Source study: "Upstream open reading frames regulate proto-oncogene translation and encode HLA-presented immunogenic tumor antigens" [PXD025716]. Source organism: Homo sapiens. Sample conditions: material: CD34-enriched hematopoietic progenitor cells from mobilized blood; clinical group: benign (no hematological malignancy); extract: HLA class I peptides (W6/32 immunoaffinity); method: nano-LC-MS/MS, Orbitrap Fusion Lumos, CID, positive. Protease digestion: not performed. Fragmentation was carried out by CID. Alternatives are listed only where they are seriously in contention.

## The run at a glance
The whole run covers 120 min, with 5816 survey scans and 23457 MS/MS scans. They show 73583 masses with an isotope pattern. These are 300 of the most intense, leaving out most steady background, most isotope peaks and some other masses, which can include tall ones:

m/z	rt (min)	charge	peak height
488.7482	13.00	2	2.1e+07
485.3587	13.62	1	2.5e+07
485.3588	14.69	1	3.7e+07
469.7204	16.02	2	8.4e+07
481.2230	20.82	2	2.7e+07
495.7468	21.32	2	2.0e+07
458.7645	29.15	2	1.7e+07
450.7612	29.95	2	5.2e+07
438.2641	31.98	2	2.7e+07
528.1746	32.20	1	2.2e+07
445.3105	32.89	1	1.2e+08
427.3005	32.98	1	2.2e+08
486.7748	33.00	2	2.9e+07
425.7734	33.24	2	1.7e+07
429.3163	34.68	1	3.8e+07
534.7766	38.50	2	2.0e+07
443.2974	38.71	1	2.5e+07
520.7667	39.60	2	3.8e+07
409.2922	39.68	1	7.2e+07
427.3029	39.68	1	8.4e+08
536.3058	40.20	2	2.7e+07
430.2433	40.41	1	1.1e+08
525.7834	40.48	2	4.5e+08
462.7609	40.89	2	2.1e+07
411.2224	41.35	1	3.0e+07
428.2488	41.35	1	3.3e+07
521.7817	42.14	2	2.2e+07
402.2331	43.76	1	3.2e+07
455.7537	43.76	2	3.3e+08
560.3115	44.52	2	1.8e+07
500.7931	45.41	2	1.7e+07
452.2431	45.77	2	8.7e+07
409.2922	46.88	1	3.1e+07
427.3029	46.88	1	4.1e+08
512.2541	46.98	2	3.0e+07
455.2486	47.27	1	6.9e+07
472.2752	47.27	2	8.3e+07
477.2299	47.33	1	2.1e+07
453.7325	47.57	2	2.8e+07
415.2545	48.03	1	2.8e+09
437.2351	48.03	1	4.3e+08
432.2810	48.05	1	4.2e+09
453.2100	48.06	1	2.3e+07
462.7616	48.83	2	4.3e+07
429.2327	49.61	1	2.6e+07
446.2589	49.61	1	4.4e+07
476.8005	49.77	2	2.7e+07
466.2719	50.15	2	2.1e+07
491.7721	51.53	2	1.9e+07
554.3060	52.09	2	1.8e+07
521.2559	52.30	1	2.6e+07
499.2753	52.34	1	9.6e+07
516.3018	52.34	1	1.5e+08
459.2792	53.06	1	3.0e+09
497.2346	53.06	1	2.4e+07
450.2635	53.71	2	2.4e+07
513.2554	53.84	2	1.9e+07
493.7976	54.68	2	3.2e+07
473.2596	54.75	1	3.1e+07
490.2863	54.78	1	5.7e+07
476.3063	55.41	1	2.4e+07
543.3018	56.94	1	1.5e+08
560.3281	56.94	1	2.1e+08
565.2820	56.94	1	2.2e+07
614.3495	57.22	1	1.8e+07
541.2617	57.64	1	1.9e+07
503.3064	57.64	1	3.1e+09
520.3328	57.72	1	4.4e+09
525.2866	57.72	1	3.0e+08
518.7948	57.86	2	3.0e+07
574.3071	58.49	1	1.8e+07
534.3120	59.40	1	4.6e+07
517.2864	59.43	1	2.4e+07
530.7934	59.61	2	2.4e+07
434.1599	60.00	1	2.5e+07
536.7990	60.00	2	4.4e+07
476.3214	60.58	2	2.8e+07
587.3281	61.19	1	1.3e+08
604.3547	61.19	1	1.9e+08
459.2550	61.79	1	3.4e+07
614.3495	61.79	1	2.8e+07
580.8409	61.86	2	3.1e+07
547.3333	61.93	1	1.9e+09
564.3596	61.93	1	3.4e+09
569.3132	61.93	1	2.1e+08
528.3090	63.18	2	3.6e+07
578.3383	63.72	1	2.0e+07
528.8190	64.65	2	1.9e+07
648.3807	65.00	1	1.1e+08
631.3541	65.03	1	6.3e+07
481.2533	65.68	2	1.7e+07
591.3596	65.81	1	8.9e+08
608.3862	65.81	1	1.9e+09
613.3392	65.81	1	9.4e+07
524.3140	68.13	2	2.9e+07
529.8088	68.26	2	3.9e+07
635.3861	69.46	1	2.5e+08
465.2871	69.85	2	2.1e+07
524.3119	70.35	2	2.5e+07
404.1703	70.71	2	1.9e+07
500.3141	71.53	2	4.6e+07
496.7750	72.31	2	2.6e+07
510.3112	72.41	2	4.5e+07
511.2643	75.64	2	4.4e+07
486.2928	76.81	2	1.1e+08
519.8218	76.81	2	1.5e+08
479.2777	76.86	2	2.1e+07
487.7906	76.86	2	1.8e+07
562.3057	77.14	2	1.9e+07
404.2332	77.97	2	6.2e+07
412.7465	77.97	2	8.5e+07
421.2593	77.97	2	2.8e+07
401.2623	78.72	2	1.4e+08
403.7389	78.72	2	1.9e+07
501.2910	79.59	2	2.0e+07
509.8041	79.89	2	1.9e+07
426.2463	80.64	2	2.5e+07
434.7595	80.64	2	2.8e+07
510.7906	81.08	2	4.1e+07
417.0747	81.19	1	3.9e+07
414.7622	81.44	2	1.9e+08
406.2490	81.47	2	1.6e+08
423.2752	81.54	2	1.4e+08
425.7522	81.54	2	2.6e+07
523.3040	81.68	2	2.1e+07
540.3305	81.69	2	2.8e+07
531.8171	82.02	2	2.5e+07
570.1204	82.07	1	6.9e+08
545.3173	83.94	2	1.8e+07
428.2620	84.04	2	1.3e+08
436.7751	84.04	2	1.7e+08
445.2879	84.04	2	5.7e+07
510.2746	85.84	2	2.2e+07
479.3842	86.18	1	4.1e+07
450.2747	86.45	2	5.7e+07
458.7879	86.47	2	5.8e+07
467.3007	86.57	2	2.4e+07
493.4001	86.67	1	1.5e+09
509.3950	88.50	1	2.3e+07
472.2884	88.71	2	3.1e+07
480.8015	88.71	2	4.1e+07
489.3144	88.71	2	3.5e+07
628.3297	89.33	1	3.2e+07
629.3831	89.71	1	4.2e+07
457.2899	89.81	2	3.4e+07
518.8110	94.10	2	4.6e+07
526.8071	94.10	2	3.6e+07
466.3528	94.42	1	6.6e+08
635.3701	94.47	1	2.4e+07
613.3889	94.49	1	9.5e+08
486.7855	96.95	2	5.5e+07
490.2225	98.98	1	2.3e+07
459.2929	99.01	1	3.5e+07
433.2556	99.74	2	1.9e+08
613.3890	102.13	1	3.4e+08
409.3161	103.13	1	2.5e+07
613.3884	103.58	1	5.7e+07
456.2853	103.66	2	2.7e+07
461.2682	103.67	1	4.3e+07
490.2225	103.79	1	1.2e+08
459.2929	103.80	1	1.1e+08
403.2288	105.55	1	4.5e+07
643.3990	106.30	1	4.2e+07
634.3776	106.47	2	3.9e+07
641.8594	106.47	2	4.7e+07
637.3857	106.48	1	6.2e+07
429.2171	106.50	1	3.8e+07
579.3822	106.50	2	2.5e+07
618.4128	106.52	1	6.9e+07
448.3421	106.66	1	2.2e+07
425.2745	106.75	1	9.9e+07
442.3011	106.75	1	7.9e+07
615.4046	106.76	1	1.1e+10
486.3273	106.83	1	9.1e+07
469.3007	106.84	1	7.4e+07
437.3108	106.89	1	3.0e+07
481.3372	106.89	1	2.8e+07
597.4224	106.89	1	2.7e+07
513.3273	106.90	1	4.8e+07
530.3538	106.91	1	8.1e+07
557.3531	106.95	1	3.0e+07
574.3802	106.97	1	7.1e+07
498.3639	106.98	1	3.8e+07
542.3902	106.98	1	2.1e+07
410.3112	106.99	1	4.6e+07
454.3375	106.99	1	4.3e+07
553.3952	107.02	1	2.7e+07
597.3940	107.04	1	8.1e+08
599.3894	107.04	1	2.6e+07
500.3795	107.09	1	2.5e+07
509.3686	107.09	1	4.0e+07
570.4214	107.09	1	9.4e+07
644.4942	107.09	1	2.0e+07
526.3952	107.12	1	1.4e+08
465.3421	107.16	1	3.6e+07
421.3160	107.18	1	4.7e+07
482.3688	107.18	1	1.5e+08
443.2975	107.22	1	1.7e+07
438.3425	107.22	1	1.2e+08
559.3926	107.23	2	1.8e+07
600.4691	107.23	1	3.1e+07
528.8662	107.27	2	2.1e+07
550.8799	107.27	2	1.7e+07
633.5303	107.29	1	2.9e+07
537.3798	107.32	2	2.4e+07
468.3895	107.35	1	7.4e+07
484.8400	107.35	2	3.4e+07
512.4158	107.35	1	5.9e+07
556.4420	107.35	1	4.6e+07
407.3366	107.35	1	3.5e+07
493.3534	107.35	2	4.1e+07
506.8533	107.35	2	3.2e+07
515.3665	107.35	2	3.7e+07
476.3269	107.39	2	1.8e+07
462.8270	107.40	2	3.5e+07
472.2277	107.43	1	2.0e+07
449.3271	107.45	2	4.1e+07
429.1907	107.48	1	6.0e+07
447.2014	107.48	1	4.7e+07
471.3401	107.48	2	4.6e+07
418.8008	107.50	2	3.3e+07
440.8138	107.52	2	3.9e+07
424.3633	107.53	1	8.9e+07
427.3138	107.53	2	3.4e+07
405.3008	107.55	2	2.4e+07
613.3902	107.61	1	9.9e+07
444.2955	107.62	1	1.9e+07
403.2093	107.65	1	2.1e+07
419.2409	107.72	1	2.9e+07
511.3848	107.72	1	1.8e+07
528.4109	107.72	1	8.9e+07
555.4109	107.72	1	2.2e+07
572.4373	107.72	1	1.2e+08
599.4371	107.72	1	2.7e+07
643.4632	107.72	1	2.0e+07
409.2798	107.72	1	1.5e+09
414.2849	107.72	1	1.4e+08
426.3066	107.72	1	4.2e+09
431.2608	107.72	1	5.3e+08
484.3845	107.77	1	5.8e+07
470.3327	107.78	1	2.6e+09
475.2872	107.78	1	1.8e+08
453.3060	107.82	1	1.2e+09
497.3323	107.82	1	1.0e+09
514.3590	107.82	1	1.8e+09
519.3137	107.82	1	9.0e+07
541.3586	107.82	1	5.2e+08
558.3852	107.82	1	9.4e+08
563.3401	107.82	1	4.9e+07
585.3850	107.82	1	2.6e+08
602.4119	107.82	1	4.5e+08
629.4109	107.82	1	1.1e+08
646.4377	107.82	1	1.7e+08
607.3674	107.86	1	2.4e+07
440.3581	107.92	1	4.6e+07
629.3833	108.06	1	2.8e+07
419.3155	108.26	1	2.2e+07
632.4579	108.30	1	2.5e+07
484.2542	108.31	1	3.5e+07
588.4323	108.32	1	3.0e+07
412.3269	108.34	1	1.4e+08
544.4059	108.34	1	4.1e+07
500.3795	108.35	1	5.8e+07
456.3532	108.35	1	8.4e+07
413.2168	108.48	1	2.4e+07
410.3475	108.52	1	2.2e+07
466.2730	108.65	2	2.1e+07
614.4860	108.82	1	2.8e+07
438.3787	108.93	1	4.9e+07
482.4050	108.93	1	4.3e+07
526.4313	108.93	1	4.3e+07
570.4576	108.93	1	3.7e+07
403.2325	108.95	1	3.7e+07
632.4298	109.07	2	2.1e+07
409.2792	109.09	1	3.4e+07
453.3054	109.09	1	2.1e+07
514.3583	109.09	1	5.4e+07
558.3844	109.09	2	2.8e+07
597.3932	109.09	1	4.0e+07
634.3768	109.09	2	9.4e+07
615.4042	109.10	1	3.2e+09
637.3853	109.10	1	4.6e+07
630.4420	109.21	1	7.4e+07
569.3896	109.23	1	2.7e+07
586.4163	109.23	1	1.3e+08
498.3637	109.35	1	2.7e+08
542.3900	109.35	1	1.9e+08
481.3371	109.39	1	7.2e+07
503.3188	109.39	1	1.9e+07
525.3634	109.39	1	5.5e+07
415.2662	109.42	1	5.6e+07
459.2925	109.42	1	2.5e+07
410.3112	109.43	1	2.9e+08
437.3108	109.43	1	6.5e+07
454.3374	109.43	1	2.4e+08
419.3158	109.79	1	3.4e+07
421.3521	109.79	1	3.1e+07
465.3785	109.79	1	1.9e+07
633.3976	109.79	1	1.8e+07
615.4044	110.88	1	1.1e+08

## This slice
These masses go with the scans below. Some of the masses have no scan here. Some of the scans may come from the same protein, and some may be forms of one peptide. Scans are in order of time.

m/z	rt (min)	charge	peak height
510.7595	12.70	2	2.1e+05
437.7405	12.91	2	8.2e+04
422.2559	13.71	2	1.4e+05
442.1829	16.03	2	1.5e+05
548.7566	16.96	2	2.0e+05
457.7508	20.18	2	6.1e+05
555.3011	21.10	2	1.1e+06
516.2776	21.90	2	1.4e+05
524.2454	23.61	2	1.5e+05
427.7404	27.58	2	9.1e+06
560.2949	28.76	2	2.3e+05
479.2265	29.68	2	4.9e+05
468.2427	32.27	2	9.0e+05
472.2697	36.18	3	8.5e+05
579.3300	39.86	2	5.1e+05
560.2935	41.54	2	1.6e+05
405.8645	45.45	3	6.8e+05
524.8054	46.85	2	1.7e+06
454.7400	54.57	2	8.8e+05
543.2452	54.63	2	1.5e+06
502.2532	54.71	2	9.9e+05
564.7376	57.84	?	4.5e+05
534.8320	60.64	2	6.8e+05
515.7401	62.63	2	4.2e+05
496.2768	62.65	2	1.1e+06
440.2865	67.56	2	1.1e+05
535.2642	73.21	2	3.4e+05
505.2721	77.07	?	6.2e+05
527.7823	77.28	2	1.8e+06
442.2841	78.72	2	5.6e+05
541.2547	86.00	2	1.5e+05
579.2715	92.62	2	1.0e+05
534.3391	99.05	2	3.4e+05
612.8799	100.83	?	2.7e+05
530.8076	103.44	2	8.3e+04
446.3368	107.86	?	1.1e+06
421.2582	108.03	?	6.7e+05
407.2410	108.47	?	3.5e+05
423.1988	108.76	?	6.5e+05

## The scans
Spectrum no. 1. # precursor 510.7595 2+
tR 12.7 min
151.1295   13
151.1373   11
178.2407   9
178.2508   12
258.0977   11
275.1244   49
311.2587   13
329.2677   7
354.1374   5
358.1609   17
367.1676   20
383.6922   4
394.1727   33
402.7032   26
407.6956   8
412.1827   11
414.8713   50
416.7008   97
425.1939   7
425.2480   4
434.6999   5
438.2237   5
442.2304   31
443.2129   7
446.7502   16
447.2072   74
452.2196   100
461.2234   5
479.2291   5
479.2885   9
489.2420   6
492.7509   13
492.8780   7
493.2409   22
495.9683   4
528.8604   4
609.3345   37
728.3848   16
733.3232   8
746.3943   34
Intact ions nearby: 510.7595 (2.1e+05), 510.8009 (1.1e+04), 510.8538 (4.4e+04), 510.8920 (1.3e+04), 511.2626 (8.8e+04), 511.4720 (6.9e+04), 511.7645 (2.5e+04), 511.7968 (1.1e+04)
Possible peptides: {"HHHPSHVAV": "very strong"}
Protein: TSC22 domain family protein 1 (TSC22D1, Q15714)
Fragment assignments:
mz,ion
425.2480,y4
609.3345,y6 +PS
746.3943,y7 +H
442.2304,y8^2 +H
275.1244,b2 +HH
412.1827,b3 +H
733.3232,b6 +PSH
367.1676,b6^2
416.7008,b7^2 +V
452.2196,b8^2 +A
728.3848,y7-H2O
394.1727,b3-H2O
358.1609,b6-H2O^2
407.6956,b7-H2O^2
443.2129,b8-H2O^2

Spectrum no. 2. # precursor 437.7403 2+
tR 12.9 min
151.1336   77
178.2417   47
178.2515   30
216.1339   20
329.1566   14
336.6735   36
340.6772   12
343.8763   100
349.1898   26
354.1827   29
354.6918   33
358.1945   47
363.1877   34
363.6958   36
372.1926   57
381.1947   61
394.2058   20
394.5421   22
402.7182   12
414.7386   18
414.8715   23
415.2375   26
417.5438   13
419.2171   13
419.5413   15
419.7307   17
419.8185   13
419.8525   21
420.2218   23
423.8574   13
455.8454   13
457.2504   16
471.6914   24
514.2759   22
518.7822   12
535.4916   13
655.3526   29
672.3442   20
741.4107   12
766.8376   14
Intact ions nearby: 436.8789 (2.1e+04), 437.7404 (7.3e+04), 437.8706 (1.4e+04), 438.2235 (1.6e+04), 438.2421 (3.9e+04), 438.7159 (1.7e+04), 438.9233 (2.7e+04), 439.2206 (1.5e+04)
Possible peptides: {"GRDKGSAAL": "moderate"}
Protein: Mitotic-spindle organizing protein 2A (MZT2A, Q6P582), if the peptide is right
Fragment assignments:
mz,ion
329.1566,b3 +GRD
457.2504,b4 +K
514.2759,b5 +G
672.3442,b7 +SA
336.6735,b7^2
372.1926,b8^2 +A
363.1877,b8-H2O^2

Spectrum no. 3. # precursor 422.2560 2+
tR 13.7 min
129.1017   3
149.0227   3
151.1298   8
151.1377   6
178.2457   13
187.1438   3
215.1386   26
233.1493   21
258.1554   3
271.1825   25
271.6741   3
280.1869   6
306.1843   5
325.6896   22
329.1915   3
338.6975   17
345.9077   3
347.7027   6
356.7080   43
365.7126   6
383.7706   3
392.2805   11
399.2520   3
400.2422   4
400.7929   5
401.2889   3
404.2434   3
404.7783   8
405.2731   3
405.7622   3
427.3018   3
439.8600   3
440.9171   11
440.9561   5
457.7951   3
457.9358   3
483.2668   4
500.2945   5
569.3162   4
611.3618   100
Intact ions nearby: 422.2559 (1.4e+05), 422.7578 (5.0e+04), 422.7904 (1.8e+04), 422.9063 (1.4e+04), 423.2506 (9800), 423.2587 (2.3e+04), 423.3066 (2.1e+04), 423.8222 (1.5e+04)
Possible peptides: {"TRAPGKTL": "very strong"}
Protein: Probable E3 ubiquitin-protein ligase HERC6 (HERC6, Q8IVU3)
Fragment assignments:
mz,ion
233.1493,y2 +TL
258.1554,b2 +TR
329.1915,b3 +A
483.2668,b5 +PG
611.3618,b6 +K
306.1843,b6^2
356.7080,b7^2 +T
215.1386,y2-H2O
347.7027,b7-H2O^2

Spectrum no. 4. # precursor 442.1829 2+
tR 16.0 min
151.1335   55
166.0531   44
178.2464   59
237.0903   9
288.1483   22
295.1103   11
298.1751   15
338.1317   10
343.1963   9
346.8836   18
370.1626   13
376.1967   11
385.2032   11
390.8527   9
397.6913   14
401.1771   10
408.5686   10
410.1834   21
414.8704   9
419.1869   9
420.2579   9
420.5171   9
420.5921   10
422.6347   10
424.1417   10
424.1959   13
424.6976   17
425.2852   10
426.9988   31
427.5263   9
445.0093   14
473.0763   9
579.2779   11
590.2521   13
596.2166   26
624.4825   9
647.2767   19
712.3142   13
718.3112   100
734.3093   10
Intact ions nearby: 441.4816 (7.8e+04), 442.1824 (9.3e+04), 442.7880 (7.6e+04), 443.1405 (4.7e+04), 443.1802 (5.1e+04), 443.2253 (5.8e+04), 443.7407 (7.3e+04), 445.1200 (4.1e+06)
Possible peptides: {"MRMGGGGAM[+15.9949]": "very strong"}
Protein: Splicing factor, proline- and glutamine-rich (SFPQ, P23246)
Fragment assignments:
mz,ion
166.0531,y1 +M[+15.9949]
237.0903,y2 +A
596.2166,y7
288.1483,b2 +MR
419.1869,b3 +M
590.2521,b6 +GGG
647.2767,b7 +G
718.3112,b8 +A
401.1771,b3-H2O
410.1834,prec-CH4SO^2

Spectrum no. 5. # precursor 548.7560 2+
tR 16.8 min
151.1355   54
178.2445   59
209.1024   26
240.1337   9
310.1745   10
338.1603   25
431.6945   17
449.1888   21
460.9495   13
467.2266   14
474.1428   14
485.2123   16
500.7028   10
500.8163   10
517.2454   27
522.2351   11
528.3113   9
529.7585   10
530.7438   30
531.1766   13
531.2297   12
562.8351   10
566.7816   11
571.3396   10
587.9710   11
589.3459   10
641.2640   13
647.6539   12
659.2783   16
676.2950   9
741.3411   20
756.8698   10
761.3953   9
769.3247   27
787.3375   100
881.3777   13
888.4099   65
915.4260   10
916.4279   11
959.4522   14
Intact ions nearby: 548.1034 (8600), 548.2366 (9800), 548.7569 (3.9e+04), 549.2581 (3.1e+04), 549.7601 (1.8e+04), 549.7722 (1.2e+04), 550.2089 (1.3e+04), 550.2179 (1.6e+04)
Possible peptides: {"HAFESSQKY": "very strong"}
Protein: Protein yippee-like 2 (YPEL2, Q96QA6) (or a close relative)
Fragment assignments:
mz,ion
310.1745,y2 +KY
741.3411,y6
888.4099,y7 +F
959.4522,y8 +A
209.1024,b2 +HA
485.2123,b4 +FE
659.2783,b6 +SS
787.3375,b7 +Q
915.4260,b8 +K
338.1603,b3-H2O
641.2640,b6-H2O
769.3247,b7-H2O
916.4279,b8 isotope

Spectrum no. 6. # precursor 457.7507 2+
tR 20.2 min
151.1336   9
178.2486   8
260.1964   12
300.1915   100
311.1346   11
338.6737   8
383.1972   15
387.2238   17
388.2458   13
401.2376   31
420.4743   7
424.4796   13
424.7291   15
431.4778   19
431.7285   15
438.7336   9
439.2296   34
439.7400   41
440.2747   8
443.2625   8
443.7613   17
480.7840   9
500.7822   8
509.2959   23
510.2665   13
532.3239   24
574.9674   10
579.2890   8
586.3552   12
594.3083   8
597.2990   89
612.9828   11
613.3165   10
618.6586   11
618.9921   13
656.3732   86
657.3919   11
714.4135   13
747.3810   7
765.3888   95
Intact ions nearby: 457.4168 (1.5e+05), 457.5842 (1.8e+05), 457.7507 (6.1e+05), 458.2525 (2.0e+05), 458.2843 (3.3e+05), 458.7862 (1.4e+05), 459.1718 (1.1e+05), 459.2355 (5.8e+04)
Possible peptides: {"EQAKASPAL": "very strong"}
Protein: Signal transducing adapter molecule 1 (STAM, Q92783)
Fragment assignments:
mz,ion
300.1915,y3 +PAL
387.2238,y4 +S
586.3552,y6 +KA
657.3919,y7 +A
311.1346,b3-H2O
439.2296,b4-H2O
510.2665,b5-H2O
597.2990,b6-H2O
765.3888,b8-H2O
383.1972,b8-H2O^2

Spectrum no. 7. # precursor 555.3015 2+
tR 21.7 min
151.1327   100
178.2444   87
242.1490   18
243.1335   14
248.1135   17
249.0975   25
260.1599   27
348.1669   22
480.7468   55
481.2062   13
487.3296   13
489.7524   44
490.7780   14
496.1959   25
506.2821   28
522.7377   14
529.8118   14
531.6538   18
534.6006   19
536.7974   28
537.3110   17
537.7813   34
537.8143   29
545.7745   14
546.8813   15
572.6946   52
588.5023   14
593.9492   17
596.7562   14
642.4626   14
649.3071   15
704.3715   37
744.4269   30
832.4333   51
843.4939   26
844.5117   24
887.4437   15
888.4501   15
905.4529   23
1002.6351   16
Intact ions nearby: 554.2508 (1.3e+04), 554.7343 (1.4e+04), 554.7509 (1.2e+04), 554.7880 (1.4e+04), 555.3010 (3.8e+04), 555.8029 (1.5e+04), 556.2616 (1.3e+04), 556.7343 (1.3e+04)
Possible peptides: {"EHVKEVQQL": "very strong"}
Protein: Ribosome-binding protein 1 (RRBP1, Q9P2E9)
Fragment assignments:
mz,ion
260.1599,y2 +QL
744.4269,y6
843.4939,y7 +V
490.7780,y8^2 +H
489.7524,b8^2
242.1490,y2-H2O
243.1335,y2-NH3
249.0975,b2-H2O
348.1669,b3-H2O
704.3715,b6-H2O
832.4333,b7-H2O
480.7468,b8-H2O^2

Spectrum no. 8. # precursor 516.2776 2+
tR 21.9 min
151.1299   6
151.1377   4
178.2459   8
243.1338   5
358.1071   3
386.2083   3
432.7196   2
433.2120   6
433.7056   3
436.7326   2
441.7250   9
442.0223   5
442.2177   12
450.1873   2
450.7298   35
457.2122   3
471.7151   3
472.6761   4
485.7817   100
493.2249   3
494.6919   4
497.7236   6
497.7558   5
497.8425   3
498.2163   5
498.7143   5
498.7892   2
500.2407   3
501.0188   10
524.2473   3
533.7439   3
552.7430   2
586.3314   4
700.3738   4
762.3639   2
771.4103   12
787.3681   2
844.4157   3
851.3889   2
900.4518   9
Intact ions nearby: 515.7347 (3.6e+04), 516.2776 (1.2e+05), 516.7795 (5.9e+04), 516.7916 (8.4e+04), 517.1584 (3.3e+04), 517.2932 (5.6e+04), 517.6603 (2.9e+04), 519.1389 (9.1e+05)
Possible peptides: {"IRSTQNAEL": "very strong"}
Protein: Protein SLX4IP (SLX4IP, Q5VYV7)
Fragment assignments:
mz,ion
762.3639,y7
586.3314,b5
700.3738,b6 +N
771.4103,b7 +A
386.2083,b7^2
900.4518,b8 +E
450.7298,b8^2
243.1338,y2-H2O
441.7250,b8-H2O^2
442.2177,b8-NH3^2

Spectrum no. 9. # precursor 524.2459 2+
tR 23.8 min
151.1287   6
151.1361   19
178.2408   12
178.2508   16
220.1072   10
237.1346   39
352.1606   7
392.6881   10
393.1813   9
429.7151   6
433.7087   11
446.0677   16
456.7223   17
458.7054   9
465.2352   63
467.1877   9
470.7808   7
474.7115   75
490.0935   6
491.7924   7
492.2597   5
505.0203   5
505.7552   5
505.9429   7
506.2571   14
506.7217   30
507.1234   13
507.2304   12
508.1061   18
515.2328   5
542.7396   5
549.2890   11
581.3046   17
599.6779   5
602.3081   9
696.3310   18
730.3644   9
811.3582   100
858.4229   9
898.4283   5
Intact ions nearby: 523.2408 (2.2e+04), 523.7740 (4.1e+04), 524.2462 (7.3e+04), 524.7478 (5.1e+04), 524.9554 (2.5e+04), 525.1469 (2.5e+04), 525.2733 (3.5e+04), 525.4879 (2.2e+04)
Possible peptides: {"VHDDGRVSY": "very strong"}
Protein: Glia maturation factor gamma (GMFG, O60234)
Fragment assignments:
mz,ion
581.3046,y5
696.3310,y6 +D
811.3582,y7 +D
474.7115,y8^2 +H
237.1346,b2 +VH
352.1606,b3 +D
467.1877,b4 +D
433.7087,b8^2

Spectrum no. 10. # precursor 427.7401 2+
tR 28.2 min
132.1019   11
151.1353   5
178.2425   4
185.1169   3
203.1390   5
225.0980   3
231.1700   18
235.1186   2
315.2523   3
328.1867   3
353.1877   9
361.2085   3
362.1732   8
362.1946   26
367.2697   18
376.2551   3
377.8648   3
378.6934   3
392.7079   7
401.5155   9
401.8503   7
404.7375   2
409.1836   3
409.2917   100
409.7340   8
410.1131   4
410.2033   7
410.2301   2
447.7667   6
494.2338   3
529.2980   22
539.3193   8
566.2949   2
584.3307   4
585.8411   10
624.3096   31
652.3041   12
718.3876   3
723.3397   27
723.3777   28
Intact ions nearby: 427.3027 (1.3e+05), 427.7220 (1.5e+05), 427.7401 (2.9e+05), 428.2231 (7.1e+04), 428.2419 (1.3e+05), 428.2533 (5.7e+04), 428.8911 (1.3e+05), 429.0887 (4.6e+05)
Possible peptides: {"AHSQLSVL": "very weak"}
Protein: Leucine-rich repeats and immunoglobulin-like domains protein 1 (LRIG1, Q96JA1), if the peptide is right
Fragment assignments:
mz,ion
132.1019,y1 +L
231.1700,y2 +V
624.3096,b6
723.3777,b7 +V
362.1946,b7^2
353.1877,b7-H2O^2

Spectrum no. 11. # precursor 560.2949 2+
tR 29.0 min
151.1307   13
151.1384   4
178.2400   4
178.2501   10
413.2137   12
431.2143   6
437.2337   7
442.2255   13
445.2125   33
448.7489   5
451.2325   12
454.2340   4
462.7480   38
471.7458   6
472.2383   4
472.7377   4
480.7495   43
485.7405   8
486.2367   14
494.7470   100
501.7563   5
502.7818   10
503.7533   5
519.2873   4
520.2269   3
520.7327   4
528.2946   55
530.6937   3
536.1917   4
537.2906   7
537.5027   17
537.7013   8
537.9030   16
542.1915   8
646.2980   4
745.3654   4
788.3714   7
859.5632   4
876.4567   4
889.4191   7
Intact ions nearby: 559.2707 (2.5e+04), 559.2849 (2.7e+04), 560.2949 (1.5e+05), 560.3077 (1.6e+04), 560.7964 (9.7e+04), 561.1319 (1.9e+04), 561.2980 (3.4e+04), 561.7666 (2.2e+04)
Possible peptides: {"DKDRQM[+15.9949]VVL": "very strong"}
Protein: Glia maturation factor gamma (GMFG, O60234)
Fragment assignments:
mz,ion
876.4567,y7
502.7818,y8^2 +K
889.4191,b7
445.2125,b7^2
494.7470,b8^2 +V
485.7405,b8-H2O^2
486.2367,b8-NH3^2
528.2946,prec-CH4SO^2

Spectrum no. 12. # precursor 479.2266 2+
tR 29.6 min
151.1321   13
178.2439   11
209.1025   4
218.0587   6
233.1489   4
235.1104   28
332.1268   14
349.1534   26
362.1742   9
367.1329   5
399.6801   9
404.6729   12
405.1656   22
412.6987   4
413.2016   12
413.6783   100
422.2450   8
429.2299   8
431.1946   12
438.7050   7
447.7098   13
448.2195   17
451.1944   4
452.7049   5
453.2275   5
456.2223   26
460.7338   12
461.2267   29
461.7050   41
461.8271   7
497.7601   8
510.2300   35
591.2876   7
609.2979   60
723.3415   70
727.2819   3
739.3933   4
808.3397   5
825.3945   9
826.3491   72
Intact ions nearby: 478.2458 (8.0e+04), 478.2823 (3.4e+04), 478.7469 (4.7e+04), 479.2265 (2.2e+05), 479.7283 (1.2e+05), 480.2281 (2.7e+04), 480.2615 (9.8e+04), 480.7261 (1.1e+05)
Possible peptides: {"AHTAEVNCL": "very strong"}
Protein: Histone-binding protein RBBP4 (RBBP4, Q09028) (or a close relative)
Fragment assignments:
mz,ion
235.1104,y2 +CL
349.1534,y3 +N
448.2195,y4 +V
209.1025,b2 +AH
510.2300,b5 +TAE
609.2979,b6 +V
723.3415,b7 +N
362.1742,b7^2
826.3491,b8 +C
413.6783,b8^2
332.1268,y3-NH3
431.1946,y4-NH3
591.2876,b6-H2O
808.3397,b8-H2O
404.6729,b8-H2O^2
405.1656,b8-NH3^2
218.0587,internal-NC

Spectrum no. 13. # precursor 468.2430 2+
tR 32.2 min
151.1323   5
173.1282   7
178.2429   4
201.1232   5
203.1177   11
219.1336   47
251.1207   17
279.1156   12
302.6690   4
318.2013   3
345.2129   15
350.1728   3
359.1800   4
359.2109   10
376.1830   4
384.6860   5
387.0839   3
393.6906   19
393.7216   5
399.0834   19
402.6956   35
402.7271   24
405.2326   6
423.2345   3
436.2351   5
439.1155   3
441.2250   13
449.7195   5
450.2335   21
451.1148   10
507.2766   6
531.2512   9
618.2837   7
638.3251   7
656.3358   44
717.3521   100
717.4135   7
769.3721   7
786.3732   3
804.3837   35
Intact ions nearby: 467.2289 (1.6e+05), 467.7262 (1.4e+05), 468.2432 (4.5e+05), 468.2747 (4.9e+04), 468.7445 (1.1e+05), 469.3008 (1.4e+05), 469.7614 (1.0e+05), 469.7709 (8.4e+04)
Possible peptides: {"DRSATSVSL": "very strong"}
Protein: Intermembrane lipid transfer protein VPS13D (VPS13D, Q5THJ4)
Fragment assignments:
mz,ion
219.1336,y2 +SL
318.2013,y3 +V
405.2326,y4 +S
531.2512,b5
618.2837,b6 +S
717.3521,b7 +V
359.1800,b7^2
804.3837,b8 +S
402.6956,b8^2
201.1232,y2-H2O
350.1728,b7-H2O^2
786.3732,b8-H2O
393.6906,b8-H2O^2

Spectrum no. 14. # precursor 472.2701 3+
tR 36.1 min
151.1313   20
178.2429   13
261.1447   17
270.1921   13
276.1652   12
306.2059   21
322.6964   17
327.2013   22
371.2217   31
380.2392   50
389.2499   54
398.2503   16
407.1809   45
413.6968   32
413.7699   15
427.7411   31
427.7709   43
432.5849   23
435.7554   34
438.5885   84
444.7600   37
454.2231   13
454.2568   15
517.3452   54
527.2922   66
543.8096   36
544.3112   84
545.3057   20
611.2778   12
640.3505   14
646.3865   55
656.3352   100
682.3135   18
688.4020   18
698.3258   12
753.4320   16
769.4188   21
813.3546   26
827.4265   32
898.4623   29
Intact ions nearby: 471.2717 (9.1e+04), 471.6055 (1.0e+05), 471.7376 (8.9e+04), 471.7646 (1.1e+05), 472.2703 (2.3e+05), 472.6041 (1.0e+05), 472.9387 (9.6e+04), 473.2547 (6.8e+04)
Possible peptides: {"RLQEELEKLRT": "very strong"}
Protein: Ribosome-binding protein 1 (RRBP1, Q9P2E9)
Fragment assignments:
mz,ion
276.1652,y2 +RT
389.2499,y3 +L
517.3452,y4 +K
646.3865,y5 +E
380.2392,y6^2 +L
444.7600,y7^2 +E
270.1921,b2 +RL
398.2503,b3 +Q
527.2922,b4 +E
656.3352,b5 +E
769.4188,b6 +L
898.4623,b7 +E
435.7554,y7-H2O^2

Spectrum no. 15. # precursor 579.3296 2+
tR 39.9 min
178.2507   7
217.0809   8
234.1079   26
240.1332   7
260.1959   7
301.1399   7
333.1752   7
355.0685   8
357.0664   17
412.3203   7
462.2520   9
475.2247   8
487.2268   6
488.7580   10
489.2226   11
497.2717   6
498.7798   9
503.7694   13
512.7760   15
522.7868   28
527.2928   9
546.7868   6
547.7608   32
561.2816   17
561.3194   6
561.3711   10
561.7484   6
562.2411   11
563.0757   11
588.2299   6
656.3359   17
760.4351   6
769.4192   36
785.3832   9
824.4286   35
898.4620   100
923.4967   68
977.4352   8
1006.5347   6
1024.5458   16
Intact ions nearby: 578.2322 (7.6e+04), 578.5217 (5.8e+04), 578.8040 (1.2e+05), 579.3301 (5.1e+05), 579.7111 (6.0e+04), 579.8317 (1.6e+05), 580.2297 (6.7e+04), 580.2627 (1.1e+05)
Against scan 14, this peptide measures about 257.14 Da lighter. The peaks in common include that scan's b4, b5, b6 and b7. Shifted by that mass: scan 14's y4 to 260.1959 (y2 here).
Possible peptides: {"RLQEELEKL": "strong", "ERLQELEKI": "very weak"}
More than one peptide fits the precursor and some of the fragments.
Protein: Ribosome-binding protein 1 (RRBP1, Q9P2E9)
Fragment assignments, taking the likeliest candidate:
mz,ion
260.1959,y2 +KL
527.2928,b4
656.3359,b5 +E
769.4192,b6 +L
898.4620,b7 +E

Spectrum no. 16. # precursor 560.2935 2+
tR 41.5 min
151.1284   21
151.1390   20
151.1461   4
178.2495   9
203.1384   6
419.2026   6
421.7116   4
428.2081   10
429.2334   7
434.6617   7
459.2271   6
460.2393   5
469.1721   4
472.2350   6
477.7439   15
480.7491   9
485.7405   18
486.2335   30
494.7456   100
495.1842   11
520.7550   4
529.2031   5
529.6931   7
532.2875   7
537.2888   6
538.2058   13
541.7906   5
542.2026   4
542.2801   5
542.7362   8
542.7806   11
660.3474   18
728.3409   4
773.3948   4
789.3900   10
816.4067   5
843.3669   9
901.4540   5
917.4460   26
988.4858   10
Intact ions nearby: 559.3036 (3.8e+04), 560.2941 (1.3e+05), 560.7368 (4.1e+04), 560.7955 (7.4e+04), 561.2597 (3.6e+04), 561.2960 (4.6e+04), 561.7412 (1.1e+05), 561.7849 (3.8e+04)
Possible peptides: {"FRDIQEQAL": "very strong"}
Protein: Histone acetyltransferase KAT6A (KAT6A, Q92794)
Fragment assignments:
mz,ion
203.1384,y2 +AL
460.2393,y4 +EQ
816.4067,y7 +DIQ
419.2026,b3 +FRD
532.2875,b4 +I
660.3474,b5 +Q
789.3900,b6 +E
917.4460,b7 +Q
459.2271,b7^2
988.4858,b8 +A
494.7456,b8^2
485.7405,b8-H2O^2
486.2335,b8-NH3^2

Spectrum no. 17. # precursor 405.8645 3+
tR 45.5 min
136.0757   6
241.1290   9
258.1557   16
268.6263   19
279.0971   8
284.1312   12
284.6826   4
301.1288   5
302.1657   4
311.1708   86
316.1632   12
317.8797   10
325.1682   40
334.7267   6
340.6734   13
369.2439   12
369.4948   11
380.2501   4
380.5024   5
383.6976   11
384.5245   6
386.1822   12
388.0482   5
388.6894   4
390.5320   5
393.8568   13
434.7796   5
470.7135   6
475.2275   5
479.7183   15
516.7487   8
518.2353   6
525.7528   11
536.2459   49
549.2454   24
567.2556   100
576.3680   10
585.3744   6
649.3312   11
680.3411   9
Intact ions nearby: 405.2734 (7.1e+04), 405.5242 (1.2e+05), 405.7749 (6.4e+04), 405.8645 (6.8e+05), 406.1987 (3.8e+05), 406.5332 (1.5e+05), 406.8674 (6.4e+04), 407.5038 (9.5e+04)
Possible peptides: {"TRYDLYHTF": "very strong"}
Protein: BOS complex subunit TMEM147 (TMEM147, Q9BVK8)
Fragment assignments:
mz,ion
567.2556,y4
284.1312,y4^2
680.3411,y5 +L
340.6734,y5^2
479.7183,y7^2 +YD
258.1557,b2 +TR
536.2459,b4 +YD
268.6263,b4^2
649.3312,b5 +L
325.1682,b5^2
475.2275,b7^2 +YH
525.7528,b8^2 +T
386.1822,y3-H2O
549.2454,y4-H2O
470.7135,y7-H2O^2
241.1290,b2-NH3
518.2353,b4-H2O
316.1632,b5-H2O^2
516.7487,b8-H2O^2
279.0971,internal-YD
301.1288,internal-YH
136.0757,immonium Y

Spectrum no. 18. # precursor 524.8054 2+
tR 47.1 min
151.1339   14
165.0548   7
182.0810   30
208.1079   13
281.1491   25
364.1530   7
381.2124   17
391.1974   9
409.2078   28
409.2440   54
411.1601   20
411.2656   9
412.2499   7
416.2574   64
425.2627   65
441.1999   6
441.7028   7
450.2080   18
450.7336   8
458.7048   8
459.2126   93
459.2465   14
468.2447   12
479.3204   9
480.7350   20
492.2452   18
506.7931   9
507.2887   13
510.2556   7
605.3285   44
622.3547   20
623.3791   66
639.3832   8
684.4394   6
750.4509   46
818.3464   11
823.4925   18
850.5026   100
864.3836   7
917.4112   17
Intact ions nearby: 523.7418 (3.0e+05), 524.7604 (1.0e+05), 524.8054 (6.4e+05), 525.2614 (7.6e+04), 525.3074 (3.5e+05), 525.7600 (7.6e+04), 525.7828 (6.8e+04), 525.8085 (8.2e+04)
Possible peptides: {"QPTVTIKVY": "very strong"}
Protein: Endoplasmic reticulum chaperone BiP (HSPA5, P11021)
Fragment assignments:
mz,ion
182.0810,y1 +Y
281.1491,y2 +V
409.2440,y3 +K
623.3791,y5 +TI
823.4925,y7 +TV
412.2499,y7^2
208.1079,b2-H2O
409.2078,b4-NH3
510.2556,b5-NH3
622.3547,b6-H2O
750.4509,b7-H2O
850.5026,b8-NH3
425.2627,b8-H2O^2

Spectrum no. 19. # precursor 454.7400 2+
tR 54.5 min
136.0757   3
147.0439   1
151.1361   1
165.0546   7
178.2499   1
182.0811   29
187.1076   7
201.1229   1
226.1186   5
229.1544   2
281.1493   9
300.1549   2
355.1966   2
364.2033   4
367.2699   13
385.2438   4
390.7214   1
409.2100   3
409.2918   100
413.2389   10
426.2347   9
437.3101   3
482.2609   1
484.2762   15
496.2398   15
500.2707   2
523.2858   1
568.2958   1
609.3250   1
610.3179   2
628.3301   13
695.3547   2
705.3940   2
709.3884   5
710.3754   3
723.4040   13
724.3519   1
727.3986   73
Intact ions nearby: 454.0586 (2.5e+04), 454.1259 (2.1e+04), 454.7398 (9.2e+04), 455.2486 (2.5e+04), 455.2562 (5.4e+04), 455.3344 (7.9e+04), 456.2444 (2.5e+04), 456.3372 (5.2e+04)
Possible peptides: {"IADISQVY": "very strong"}
Protein: Proteasome subunit alpha type-6 (PSMA6, P60900)
Fragment assignments:
mz,ion
182.0811,y1 +Y
281.1493,y2 +V
409.2100,y3 +Q
496.2398,y4 +S
609.3250,y5 +I
724.3519,y6 +D
300.1549,b3 +IAD
413.2389,b4 +I
500.2707,b5 +S
628.3301,b6 +Q
727.3986,b7 +V
482.2609,b5-H2O
610.3179,b6-H2O
709.3884,b7-H2O
710.3754,b7-NH3
385.2438,a4
136.0757,immonium Y
Likely co-fragmented peptide: SLPQPSIPA, 2+, precursor 455.26. Ions: y2 187.1076, b2 201.1229, b4 426.2347, y5 484.2762, b5 523.2858, b7 723.4040

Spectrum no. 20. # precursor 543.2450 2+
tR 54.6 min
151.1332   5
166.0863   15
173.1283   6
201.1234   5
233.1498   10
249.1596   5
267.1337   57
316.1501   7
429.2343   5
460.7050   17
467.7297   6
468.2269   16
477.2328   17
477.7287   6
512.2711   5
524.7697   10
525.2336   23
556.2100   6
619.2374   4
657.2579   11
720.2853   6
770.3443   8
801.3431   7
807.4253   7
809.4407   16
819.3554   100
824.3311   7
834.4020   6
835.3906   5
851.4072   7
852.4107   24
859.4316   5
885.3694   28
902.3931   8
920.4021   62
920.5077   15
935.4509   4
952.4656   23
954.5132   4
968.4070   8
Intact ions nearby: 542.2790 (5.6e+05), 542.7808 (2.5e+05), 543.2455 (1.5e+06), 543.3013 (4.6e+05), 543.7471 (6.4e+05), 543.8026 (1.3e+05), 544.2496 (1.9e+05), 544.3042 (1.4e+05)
Possible peptides: {"MPSSDTTVTF": "very strong"}
Protein: Mitogen-activated protein kinase kinase kinase 1 (MAP3K1, Q13233)
Fragment assignments:
mz,ion
166.0863,y1 +F
267.1337,y2 +T
619.2374,b6
720.2853,b7 +T
819.3554,b8 +V
920.4021,b9 +T
801.3431,b8-H2O
902.3931,b9-H2O
173.1283,internal-TV-CO
201.1234,internal-TV

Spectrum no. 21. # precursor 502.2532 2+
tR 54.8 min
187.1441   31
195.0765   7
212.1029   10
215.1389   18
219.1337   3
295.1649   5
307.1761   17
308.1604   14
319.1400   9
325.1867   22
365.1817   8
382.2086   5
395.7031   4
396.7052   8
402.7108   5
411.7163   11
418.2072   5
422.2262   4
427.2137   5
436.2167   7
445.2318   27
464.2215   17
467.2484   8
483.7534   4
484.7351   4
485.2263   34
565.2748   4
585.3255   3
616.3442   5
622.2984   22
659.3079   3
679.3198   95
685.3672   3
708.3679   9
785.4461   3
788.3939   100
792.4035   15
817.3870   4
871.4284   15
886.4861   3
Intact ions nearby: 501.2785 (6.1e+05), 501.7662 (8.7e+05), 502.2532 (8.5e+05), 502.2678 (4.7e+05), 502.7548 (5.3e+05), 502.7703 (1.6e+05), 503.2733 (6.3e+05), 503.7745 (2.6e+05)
Possible peptides: {"NPLGGFVHY": "very strong"}
Protein: Large ribosomal subunit protein uL3 (RPL3, P39023)
Fragment assignments:
mz,ion
319.1400,y2 +HY
418.2072,y3 +V
565.2748,y4 +F
622.2984,y5 +G
679.3198,y6 +G
792.4035,y7 +L
396.7052,y7^2
445.2318,y8^2 +P
212.1029,b2 +NP
325.1867,b3 +L
382.2086,b4 +G
685.3672,b7 +GFV
411.7163,b8^2 +H
195.0765,b2-NH3
307.1761,b3-H2O
308.1604,b3-NH3
365.1817,b4-NH3
402.7108,b8-H2O^2

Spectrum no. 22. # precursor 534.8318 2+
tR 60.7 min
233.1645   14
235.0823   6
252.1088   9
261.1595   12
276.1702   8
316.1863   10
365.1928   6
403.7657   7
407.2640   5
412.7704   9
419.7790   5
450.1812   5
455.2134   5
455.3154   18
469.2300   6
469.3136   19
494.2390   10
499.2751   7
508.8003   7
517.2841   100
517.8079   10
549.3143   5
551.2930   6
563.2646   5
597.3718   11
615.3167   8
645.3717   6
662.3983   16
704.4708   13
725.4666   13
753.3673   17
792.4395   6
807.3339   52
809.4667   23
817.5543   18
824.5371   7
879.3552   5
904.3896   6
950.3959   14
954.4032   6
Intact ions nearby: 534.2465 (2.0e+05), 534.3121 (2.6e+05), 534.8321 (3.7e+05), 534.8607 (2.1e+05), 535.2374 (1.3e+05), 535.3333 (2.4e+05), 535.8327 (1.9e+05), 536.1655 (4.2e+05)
Possible peptides: {"NHLALIFKI": "very strong"}
Protein: Mitogen-activated protein kinase kinase kinase 1 (MAP3K1, Q13233)
Fragment assignments:
mz,ion
407.2640,y3 +FKI
704.4708,y6 +ALI
817.5543,y7 +L
252.1088,b2 +NH
365.1928,b3 +L
549.3143,b5 +AL
662.3983,b6 +I
809.4667,b7 +F
235.0823,b2-NH3
645.3717,b6-NH3
792.4395,b7-NH3

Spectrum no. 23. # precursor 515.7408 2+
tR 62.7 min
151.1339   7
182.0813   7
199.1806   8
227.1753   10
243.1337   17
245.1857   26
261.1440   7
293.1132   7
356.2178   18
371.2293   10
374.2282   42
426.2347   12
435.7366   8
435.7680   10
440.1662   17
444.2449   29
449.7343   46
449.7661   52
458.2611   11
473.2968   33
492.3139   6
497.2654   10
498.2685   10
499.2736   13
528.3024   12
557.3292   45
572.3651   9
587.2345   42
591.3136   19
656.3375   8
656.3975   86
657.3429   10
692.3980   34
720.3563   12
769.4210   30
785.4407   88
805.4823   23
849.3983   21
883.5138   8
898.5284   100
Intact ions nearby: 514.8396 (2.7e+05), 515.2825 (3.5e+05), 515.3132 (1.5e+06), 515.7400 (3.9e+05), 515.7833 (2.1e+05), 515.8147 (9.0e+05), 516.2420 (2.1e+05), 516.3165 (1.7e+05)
Possible peptides: {"TGATIFEEY": "very strong"}
Protein: ER degradation-enhancing alpha-mannosidase-like protein 3 (EDEM3, Q9BZQ6)
Fragment assignments:
mz,ion
182.0813,y1 +Y
440.1662,y3 +EE
587.2345,y4 +F
444.2449,b5
591.3136,b6 +F
720.3563,b7 +E
849.3983,b8 +E
293.1132,y2-H2O
426.2347,b5-H2O
Likely co-fragmented peptide: KISEVVELL, 2+, precursor 515.31. Ions: y2 245.1857, y3 374.2282, b4 458.2611, y4 473.2968, b5 557.3292, y5 572.3651, b6 656.3975, b7 785.4407, b8 898.5284

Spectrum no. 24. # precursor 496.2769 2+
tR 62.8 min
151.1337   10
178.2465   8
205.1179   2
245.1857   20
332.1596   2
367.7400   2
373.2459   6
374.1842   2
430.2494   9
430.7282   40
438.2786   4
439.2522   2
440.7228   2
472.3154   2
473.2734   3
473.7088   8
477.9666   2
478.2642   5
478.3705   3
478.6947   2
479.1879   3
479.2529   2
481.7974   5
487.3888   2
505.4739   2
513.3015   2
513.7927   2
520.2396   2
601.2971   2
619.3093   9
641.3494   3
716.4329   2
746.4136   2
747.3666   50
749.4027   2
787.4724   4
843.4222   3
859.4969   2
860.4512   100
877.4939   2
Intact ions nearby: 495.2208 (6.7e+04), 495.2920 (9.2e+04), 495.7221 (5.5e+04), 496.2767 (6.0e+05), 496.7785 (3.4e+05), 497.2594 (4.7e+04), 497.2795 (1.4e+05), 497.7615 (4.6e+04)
Possible peptides: {"YPASTVQIL": "moderate", "GYADIVQLL": "very weak"}
More than one peptide fits the precursor and some of the fragments.
Protein: Nucleolar protein 56 (NOP56, O00567), if the peptide is right
Fragment assignments, taking the likeliest candidate:
mz,ion
245.1857,y2 +IL
373.2459,y3 +Q
472.3154,y4 +V
332.1596,b3 +YPA
520.2396,b5 +ST
619.3093,b6 +V
747.3666,b7 +Q
860.4512,b8 +I
601.2971,b6-H2O
843.4222,b8-NH3

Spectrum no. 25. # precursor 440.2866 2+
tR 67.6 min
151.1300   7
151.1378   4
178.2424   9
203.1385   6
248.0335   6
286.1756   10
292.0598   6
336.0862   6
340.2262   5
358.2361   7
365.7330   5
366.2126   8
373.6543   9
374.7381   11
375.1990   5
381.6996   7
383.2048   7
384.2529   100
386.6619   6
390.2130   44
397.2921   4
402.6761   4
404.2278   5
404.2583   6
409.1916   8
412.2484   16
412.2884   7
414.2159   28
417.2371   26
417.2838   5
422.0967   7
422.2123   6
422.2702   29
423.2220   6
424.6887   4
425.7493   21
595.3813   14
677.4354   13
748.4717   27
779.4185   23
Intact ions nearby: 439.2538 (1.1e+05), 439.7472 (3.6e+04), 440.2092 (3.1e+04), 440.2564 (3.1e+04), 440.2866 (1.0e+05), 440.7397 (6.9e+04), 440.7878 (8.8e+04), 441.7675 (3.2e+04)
Possible peptides: {"LHLLTVAL": "strong"}
Protein: Golgi-specific brefeldin A-resistance guanine nucleotide exchange factor 1 (GBF1, Q92538)
Fragment assignments:
mz,ion
203.1385,y2 +AL
677.4354,b6
748.4717,b7 +A
374.7381,b7^2
365.7330,b7-H2O^2

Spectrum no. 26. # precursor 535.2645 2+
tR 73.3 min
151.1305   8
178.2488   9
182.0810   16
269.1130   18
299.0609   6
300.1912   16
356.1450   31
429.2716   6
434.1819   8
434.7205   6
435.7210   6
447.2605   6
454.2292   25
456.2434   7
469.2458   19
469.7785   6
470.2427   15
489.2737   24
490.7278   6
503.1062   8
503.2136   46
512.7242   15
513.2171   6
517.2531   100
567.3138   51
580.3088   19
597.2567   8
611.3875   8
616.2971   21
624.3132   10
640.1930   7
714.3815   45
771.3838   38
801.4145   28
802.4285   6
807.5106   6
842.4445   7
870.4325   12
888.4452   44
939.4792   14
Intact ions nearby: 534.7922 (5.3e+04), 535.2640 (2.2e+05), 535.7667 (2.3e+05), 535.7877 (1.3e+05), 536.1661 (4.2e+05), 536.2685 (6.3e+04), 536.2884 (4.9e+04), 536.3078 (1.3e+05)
Possible peptides: {"APVADIFSSY": "very strong"}
Protein: Integrin alpha-IIb (ITGA2B, P08514)
Fragment assignments:
mz,ion
182.0810,y1 +Y
269.1130,y2 +S
356.1450,y3 +S
503.2136,y4 +F
616.2971,y5 +I
454.2292,b5
567.3138,b6 +I
714.3815,b7 +F
801.4145,b8 +S
888.4452,b9 +S
870.4325,b9-H2O

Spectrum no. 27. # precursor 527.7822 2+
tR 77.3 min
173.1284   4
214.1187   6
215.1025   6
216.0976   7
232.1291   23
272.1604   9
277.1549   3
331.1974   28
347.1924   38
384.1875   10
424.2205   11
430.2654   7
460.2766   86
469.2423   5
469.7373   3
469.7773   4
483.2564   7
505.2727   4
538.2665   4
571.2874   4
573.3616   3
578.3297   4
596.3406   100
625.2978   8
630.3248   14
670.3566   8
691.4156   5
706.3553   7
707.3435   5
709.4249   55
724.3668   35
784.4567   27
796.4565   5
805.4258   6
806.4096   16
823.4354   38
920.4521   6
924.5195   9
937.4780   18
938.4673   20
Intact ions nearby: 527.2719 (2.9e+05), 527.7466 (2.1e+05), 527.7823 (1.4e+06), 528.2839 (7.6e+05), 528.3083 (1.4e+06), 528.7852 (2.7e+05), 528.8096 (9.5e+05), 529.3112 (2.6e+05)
Possible peptides: {"YLFNSVVNV": "very strong"}
Protein: Protein yippee-like 2 (YPEL2, Q96QA6) (or a close relative)
Fragment assignments:
mz,ion
232.1291,y2 +NV
331.1974,y3 +V
430.2654,y4 +V
277.1549,b2 +YL
424.2205,b3 +F
538.2665,b4 +N
625.2978,b5 +S
724.3668,b6 +V
823.4354,b7 +V
937.4780,b8 +N
214.1187,y2-H2O
215.1025,y2-NH3
706.3553,b6-H2O
707.3435,b6-NH3
805.4258,b7-H2O
806.4096,b7-NH3
920.4521,b8-NH3
Likely co-fragmented peptide: SLAPNIISQL, 2+, precursor 528.31. Ions: b3 272.1604, y3 347.1924, y4 460.2766, b5 483.2564, y5 573.3616, b6 596.3406, b7 709.4249, y7 784.4567, b8 796.4565, b9 924.5195

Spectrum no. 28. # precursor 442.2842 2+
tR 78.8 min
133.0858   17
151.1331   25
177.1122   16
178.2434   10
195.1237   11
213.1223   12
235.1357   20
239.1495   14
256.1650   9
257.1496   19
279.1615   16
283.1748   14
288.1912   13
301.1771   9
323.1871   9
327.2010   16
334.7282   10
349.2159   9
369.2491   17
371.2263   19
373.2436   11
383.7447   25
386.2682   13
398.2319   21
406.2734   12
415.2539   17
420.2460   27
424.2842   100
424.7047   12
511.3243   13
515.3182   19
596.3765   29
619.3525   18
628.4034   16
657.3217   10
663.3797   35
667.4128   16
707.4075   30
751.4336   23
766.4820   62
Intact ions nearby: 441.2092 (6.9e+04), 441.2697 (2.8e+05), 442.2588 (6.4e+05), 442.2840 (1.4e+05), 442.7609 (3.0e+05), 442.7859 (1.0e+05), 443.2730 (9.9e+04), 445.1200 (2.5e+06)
Possible peptides: {"ALALGGIAVV": "very strong"}
Protein: AT-rich interactive domain-containing protein 5B (ARID5B, Q14865)
Fragment assignments:
mz,ion
288.1912,y3 +AVV
515.3182,y6 +GGI
628.4034,y7 +L
256.1650,b3 +ALA
369.2491,b4 +L
596.3765,b7 +GGI
667.4128,b8 +A
766.4820,b9 +V

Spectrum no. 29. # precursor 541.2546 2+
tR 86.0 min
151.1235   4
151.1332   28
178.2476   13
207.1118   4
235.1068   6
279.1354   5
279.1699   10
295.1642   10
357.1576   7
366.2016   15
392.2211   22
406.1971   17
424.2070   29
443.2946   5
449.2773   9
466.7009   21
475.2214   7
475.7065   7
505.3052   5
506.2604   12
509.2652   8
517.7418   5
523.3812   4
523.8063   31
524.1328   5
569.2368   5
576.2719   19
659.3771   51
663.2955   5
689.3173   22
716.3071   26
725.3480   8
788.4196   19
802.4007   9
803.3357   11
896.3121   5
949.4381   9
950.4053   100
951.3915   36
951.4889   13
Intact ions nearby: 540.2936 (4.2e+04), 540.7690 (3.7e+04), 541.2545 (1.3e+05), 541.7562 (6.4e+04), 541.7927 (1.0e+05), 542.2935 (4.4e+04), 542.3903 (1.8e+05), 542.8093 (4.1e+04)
Possible peptides: {"MPQPDFSFL": "very strong"}
Protein: 5'-3' exoribonuclease 1 (XRN1, Q8IZH2)
Fragment assignments:
mz,ion
279.1699,y2 +FL
366.2016,y3 +S
725.3480,y6 +PDF
357.1576,b3 +MPQ
569.2368,b5 +PD
716.3071,b6 +F
803.3357,b7 +S
950.4053,b8 +F

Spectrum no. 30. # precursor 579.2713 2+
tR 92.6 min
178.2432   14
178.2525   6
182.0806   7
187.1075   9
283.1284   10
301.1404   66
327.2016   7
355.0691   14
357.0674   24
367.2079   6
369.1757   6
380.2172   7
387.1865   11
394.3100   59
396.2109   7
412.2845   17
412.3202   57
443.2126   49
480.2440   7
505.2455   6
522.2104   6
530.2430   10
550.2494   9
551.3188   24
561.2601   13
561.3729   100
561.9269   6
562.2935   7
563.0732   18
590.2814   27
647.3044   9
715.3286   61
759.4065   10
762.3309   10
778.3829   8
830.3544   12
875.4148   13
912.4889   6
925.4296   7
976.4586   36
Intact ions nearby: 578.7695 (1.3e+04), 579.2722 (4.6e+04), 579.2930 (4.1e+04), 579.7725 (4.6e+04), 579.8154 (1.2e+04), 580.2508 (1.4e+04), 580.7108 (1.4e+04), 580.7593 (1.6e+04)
Possible peptides: {"DVLDFGDLTY": "very strong"}
Protein: Centrosomal protein of 192 kDa (CEP192, Q8TEP8)
Fragment assignments:
mz,ion
182.0806,y1 +Y
283.1284,y2 +T
396.2109,y3 +L
715.3286,y6 +FGD
830.3544,y7 +D
443.2126,b4
590.2814,b5 +F
647.3044,b6 +G
762.3309,b7 +D
875.4148,b8 +L
976.4586,b9 +T
550.2494,y5-H2O
925.4296,y8-H2O
187.1075,a2
387.1865,internal-GDLT

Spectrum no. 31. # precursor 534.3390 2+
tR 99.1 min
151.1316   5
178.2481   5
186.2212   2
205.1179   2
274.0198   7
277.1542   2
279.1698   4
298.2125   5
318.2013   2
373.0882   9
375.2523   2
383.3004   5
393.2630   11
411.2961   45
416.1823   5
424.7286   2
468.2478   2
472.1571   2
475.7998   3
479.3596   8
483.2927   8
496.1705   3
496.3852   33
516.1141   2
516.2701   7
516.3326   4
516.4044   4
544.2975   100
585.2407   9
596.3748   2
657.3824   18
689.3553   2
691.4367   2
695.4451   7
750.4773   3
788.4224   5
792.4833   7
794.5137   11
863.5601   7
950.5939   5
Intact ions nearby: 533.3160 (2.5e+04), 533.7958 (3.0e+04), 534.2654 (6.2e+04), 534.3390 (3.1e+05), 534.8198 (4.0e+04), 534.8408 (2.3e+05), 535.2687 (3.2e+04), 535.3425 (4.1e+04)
Possible peptides: {"LLALLPELSV": "very strong"}
Protein: Ribosome-binding protein 1 (RRBP1, Q9P2E9)
Fragment assignments:
mz,ion
205.1179,y2 +SV
318.2013,y3 +L
544.2975,y5 +PE
657.3824,y6 +L
298.2125,b3 +LLA
411.2961,b4 +L
750.4773,b7 +LPE
863.5601,b8 +L
950.5939,b9 +S
383.3004,a4

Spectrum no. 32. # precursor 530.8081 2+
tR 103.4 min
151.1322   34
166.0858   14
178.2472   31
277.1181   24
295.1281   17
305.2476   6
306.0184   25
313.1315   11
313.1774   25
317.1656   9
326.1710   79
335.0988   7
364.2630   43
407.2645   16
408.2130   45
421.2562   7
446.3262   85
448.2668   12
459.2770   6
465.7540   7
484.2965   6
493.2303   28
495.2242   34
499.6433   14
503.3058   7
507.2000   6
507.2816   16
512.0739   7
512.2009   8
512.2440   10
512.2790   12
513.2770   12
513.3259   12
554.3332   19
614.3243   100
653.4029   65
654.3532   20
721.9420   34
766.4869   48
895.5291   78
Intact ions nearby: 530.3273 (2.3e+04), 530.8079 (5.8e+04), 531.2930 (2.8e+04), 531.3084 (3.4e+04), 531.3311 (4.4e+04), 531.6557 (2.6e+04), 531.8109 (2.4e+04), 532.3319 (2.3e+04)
Possible peptides: {"VPPLFVIEF": "very strong"}
Protein: AP-3 complex subunit mu-2 (AP3M2, P53677) (or a close relative)
Fragment assignments:
mz,ion
166.0858,y1 +F
295.1281,y2 +E
408.2130,y3 +I
507.2816,y4 +V
654.3532,y5 +F
407.2645,b4
554.3332,b5 +F
653.4029,b6 +V
766.4869,b7 +I
895.5291,b8 +E
277.1181,y2-H2O

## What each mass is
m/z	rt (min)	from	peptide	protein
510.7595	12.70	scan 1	HHHPSHVAV	TSC22D1
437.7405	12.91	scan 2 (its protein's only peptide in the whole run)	GRDKGSAAL (uncertain)	MZT2A, if the peptide is right (rests on one peptide)
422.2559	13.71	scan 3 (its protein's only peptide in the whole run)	TRAPGKTL	HERC6 (rests on one peptide)
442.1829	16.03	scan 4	MRMGGGGAM[+15.9949]	SFPQ
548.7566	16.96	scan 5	HAFESSQKY	YPEL2 (or a close relative)
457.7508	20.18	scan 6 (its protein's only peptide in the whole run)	EQAKASPAL	STAM (rests on one peptide)
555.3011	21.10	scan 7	EHVKEVQQL	RRBP1
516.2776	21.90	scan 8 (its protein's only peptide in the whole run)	IRSTQNAEL	SLX4IP (rests on one peptide)
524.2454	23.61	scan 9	VHDDGRVSY	GMFG
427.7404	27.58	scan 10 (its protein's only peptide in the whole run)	AHSQLSVL (only a guess)	LRIG1, if the peptide is right (rests on one peptide)
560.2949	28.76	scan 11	DKDRQM[+15.9949]VVL	GMFG
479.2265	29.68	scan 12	AHTAEVNCL	RBBP4 (or a close relative)
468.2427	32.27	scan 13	DRSATSVSL	VPS13D
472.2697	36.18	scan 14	RLQEELEKLRT	RRBP1
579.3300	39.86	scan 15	RLQEELEKL	RRBP1
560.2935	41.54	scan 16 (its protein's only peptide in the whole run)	FRDIQEQAL	KAT6A (rests on one peptide)
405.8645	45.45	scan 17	TRYDLYHTF	TMEM147
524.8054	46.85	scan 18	QPTVTIKVY	HSPA5
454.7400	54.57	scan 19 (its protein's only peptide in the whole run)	IADISQVY	PSMA6 (rests on one peptide)
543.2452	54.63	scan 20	MPSSDTTVTF	MAP3K1
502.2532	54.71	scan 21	NPLGGFVHY	RPL3
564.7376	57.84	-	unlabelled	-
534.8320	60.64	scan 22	NHLALIFKI	MAP3K1
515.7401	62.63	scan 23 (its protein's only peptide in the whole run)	TGATIFEEY	EDEM3 (rests on one peptide)
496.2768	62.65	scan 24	YPASTVQIL (uncertain)	NOP56, if the peptide is right
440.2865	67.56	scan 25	LHLLTVAL	GBF1
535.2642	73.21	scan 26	APVADIFSSY	ITGA2B
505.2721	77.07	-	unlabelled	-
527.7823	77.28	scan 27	YLFNSVVNV	YPEL2 (or a close relative)
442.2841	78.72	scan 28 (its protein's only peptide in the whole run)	ALALGGIAVV	ARID5B (rests on one peptide)
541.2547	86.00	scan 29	MPQPDFSFL	XRN1
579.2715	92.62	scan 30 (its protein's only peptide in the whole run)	DVLDFGDLTY	CEP192 (rests on one peptide)
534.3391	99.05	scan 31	LLALLPELSV	RRBP1
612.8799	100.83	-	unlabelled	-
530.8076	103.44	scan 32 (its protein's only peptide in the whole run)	VPPLFVIEF	AP3M2 (or a close relative) (rests on one peptide)
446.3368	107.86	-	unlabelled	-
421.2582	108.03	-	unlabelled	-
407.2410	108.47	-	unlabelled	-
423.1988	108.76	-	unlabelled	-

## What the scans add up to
- Scans 5 and 27: 2 peptides of Protein yippee-like 2 (YPEL2, Q96QA6). These scans cover residues 49-57 and 92-100 of its 119 residues. Each could also come from a close relative.
- Scans 7, 14, 15 and 31: 4 peptides of Ribosome-binding protein 1 (RRBP1, Q9P2E9). These scans cover residues 768-776, 1067-1076 and 1324-1334 of its 1410 residues.
- Scans 9 and 11: 2 peptides of Glia maturation factor gamma (GMFG, O60234). These scans cover residues 37-45 and 76-84 of its 142 residues.
- Scans 20 and 22: 2 peptides of Mitogen-activated protein kinase kinase kinase 1 (MAP3K1, Q13233). These scans cover residues 1140-1149 and 1456-1464 of its 1512 residues.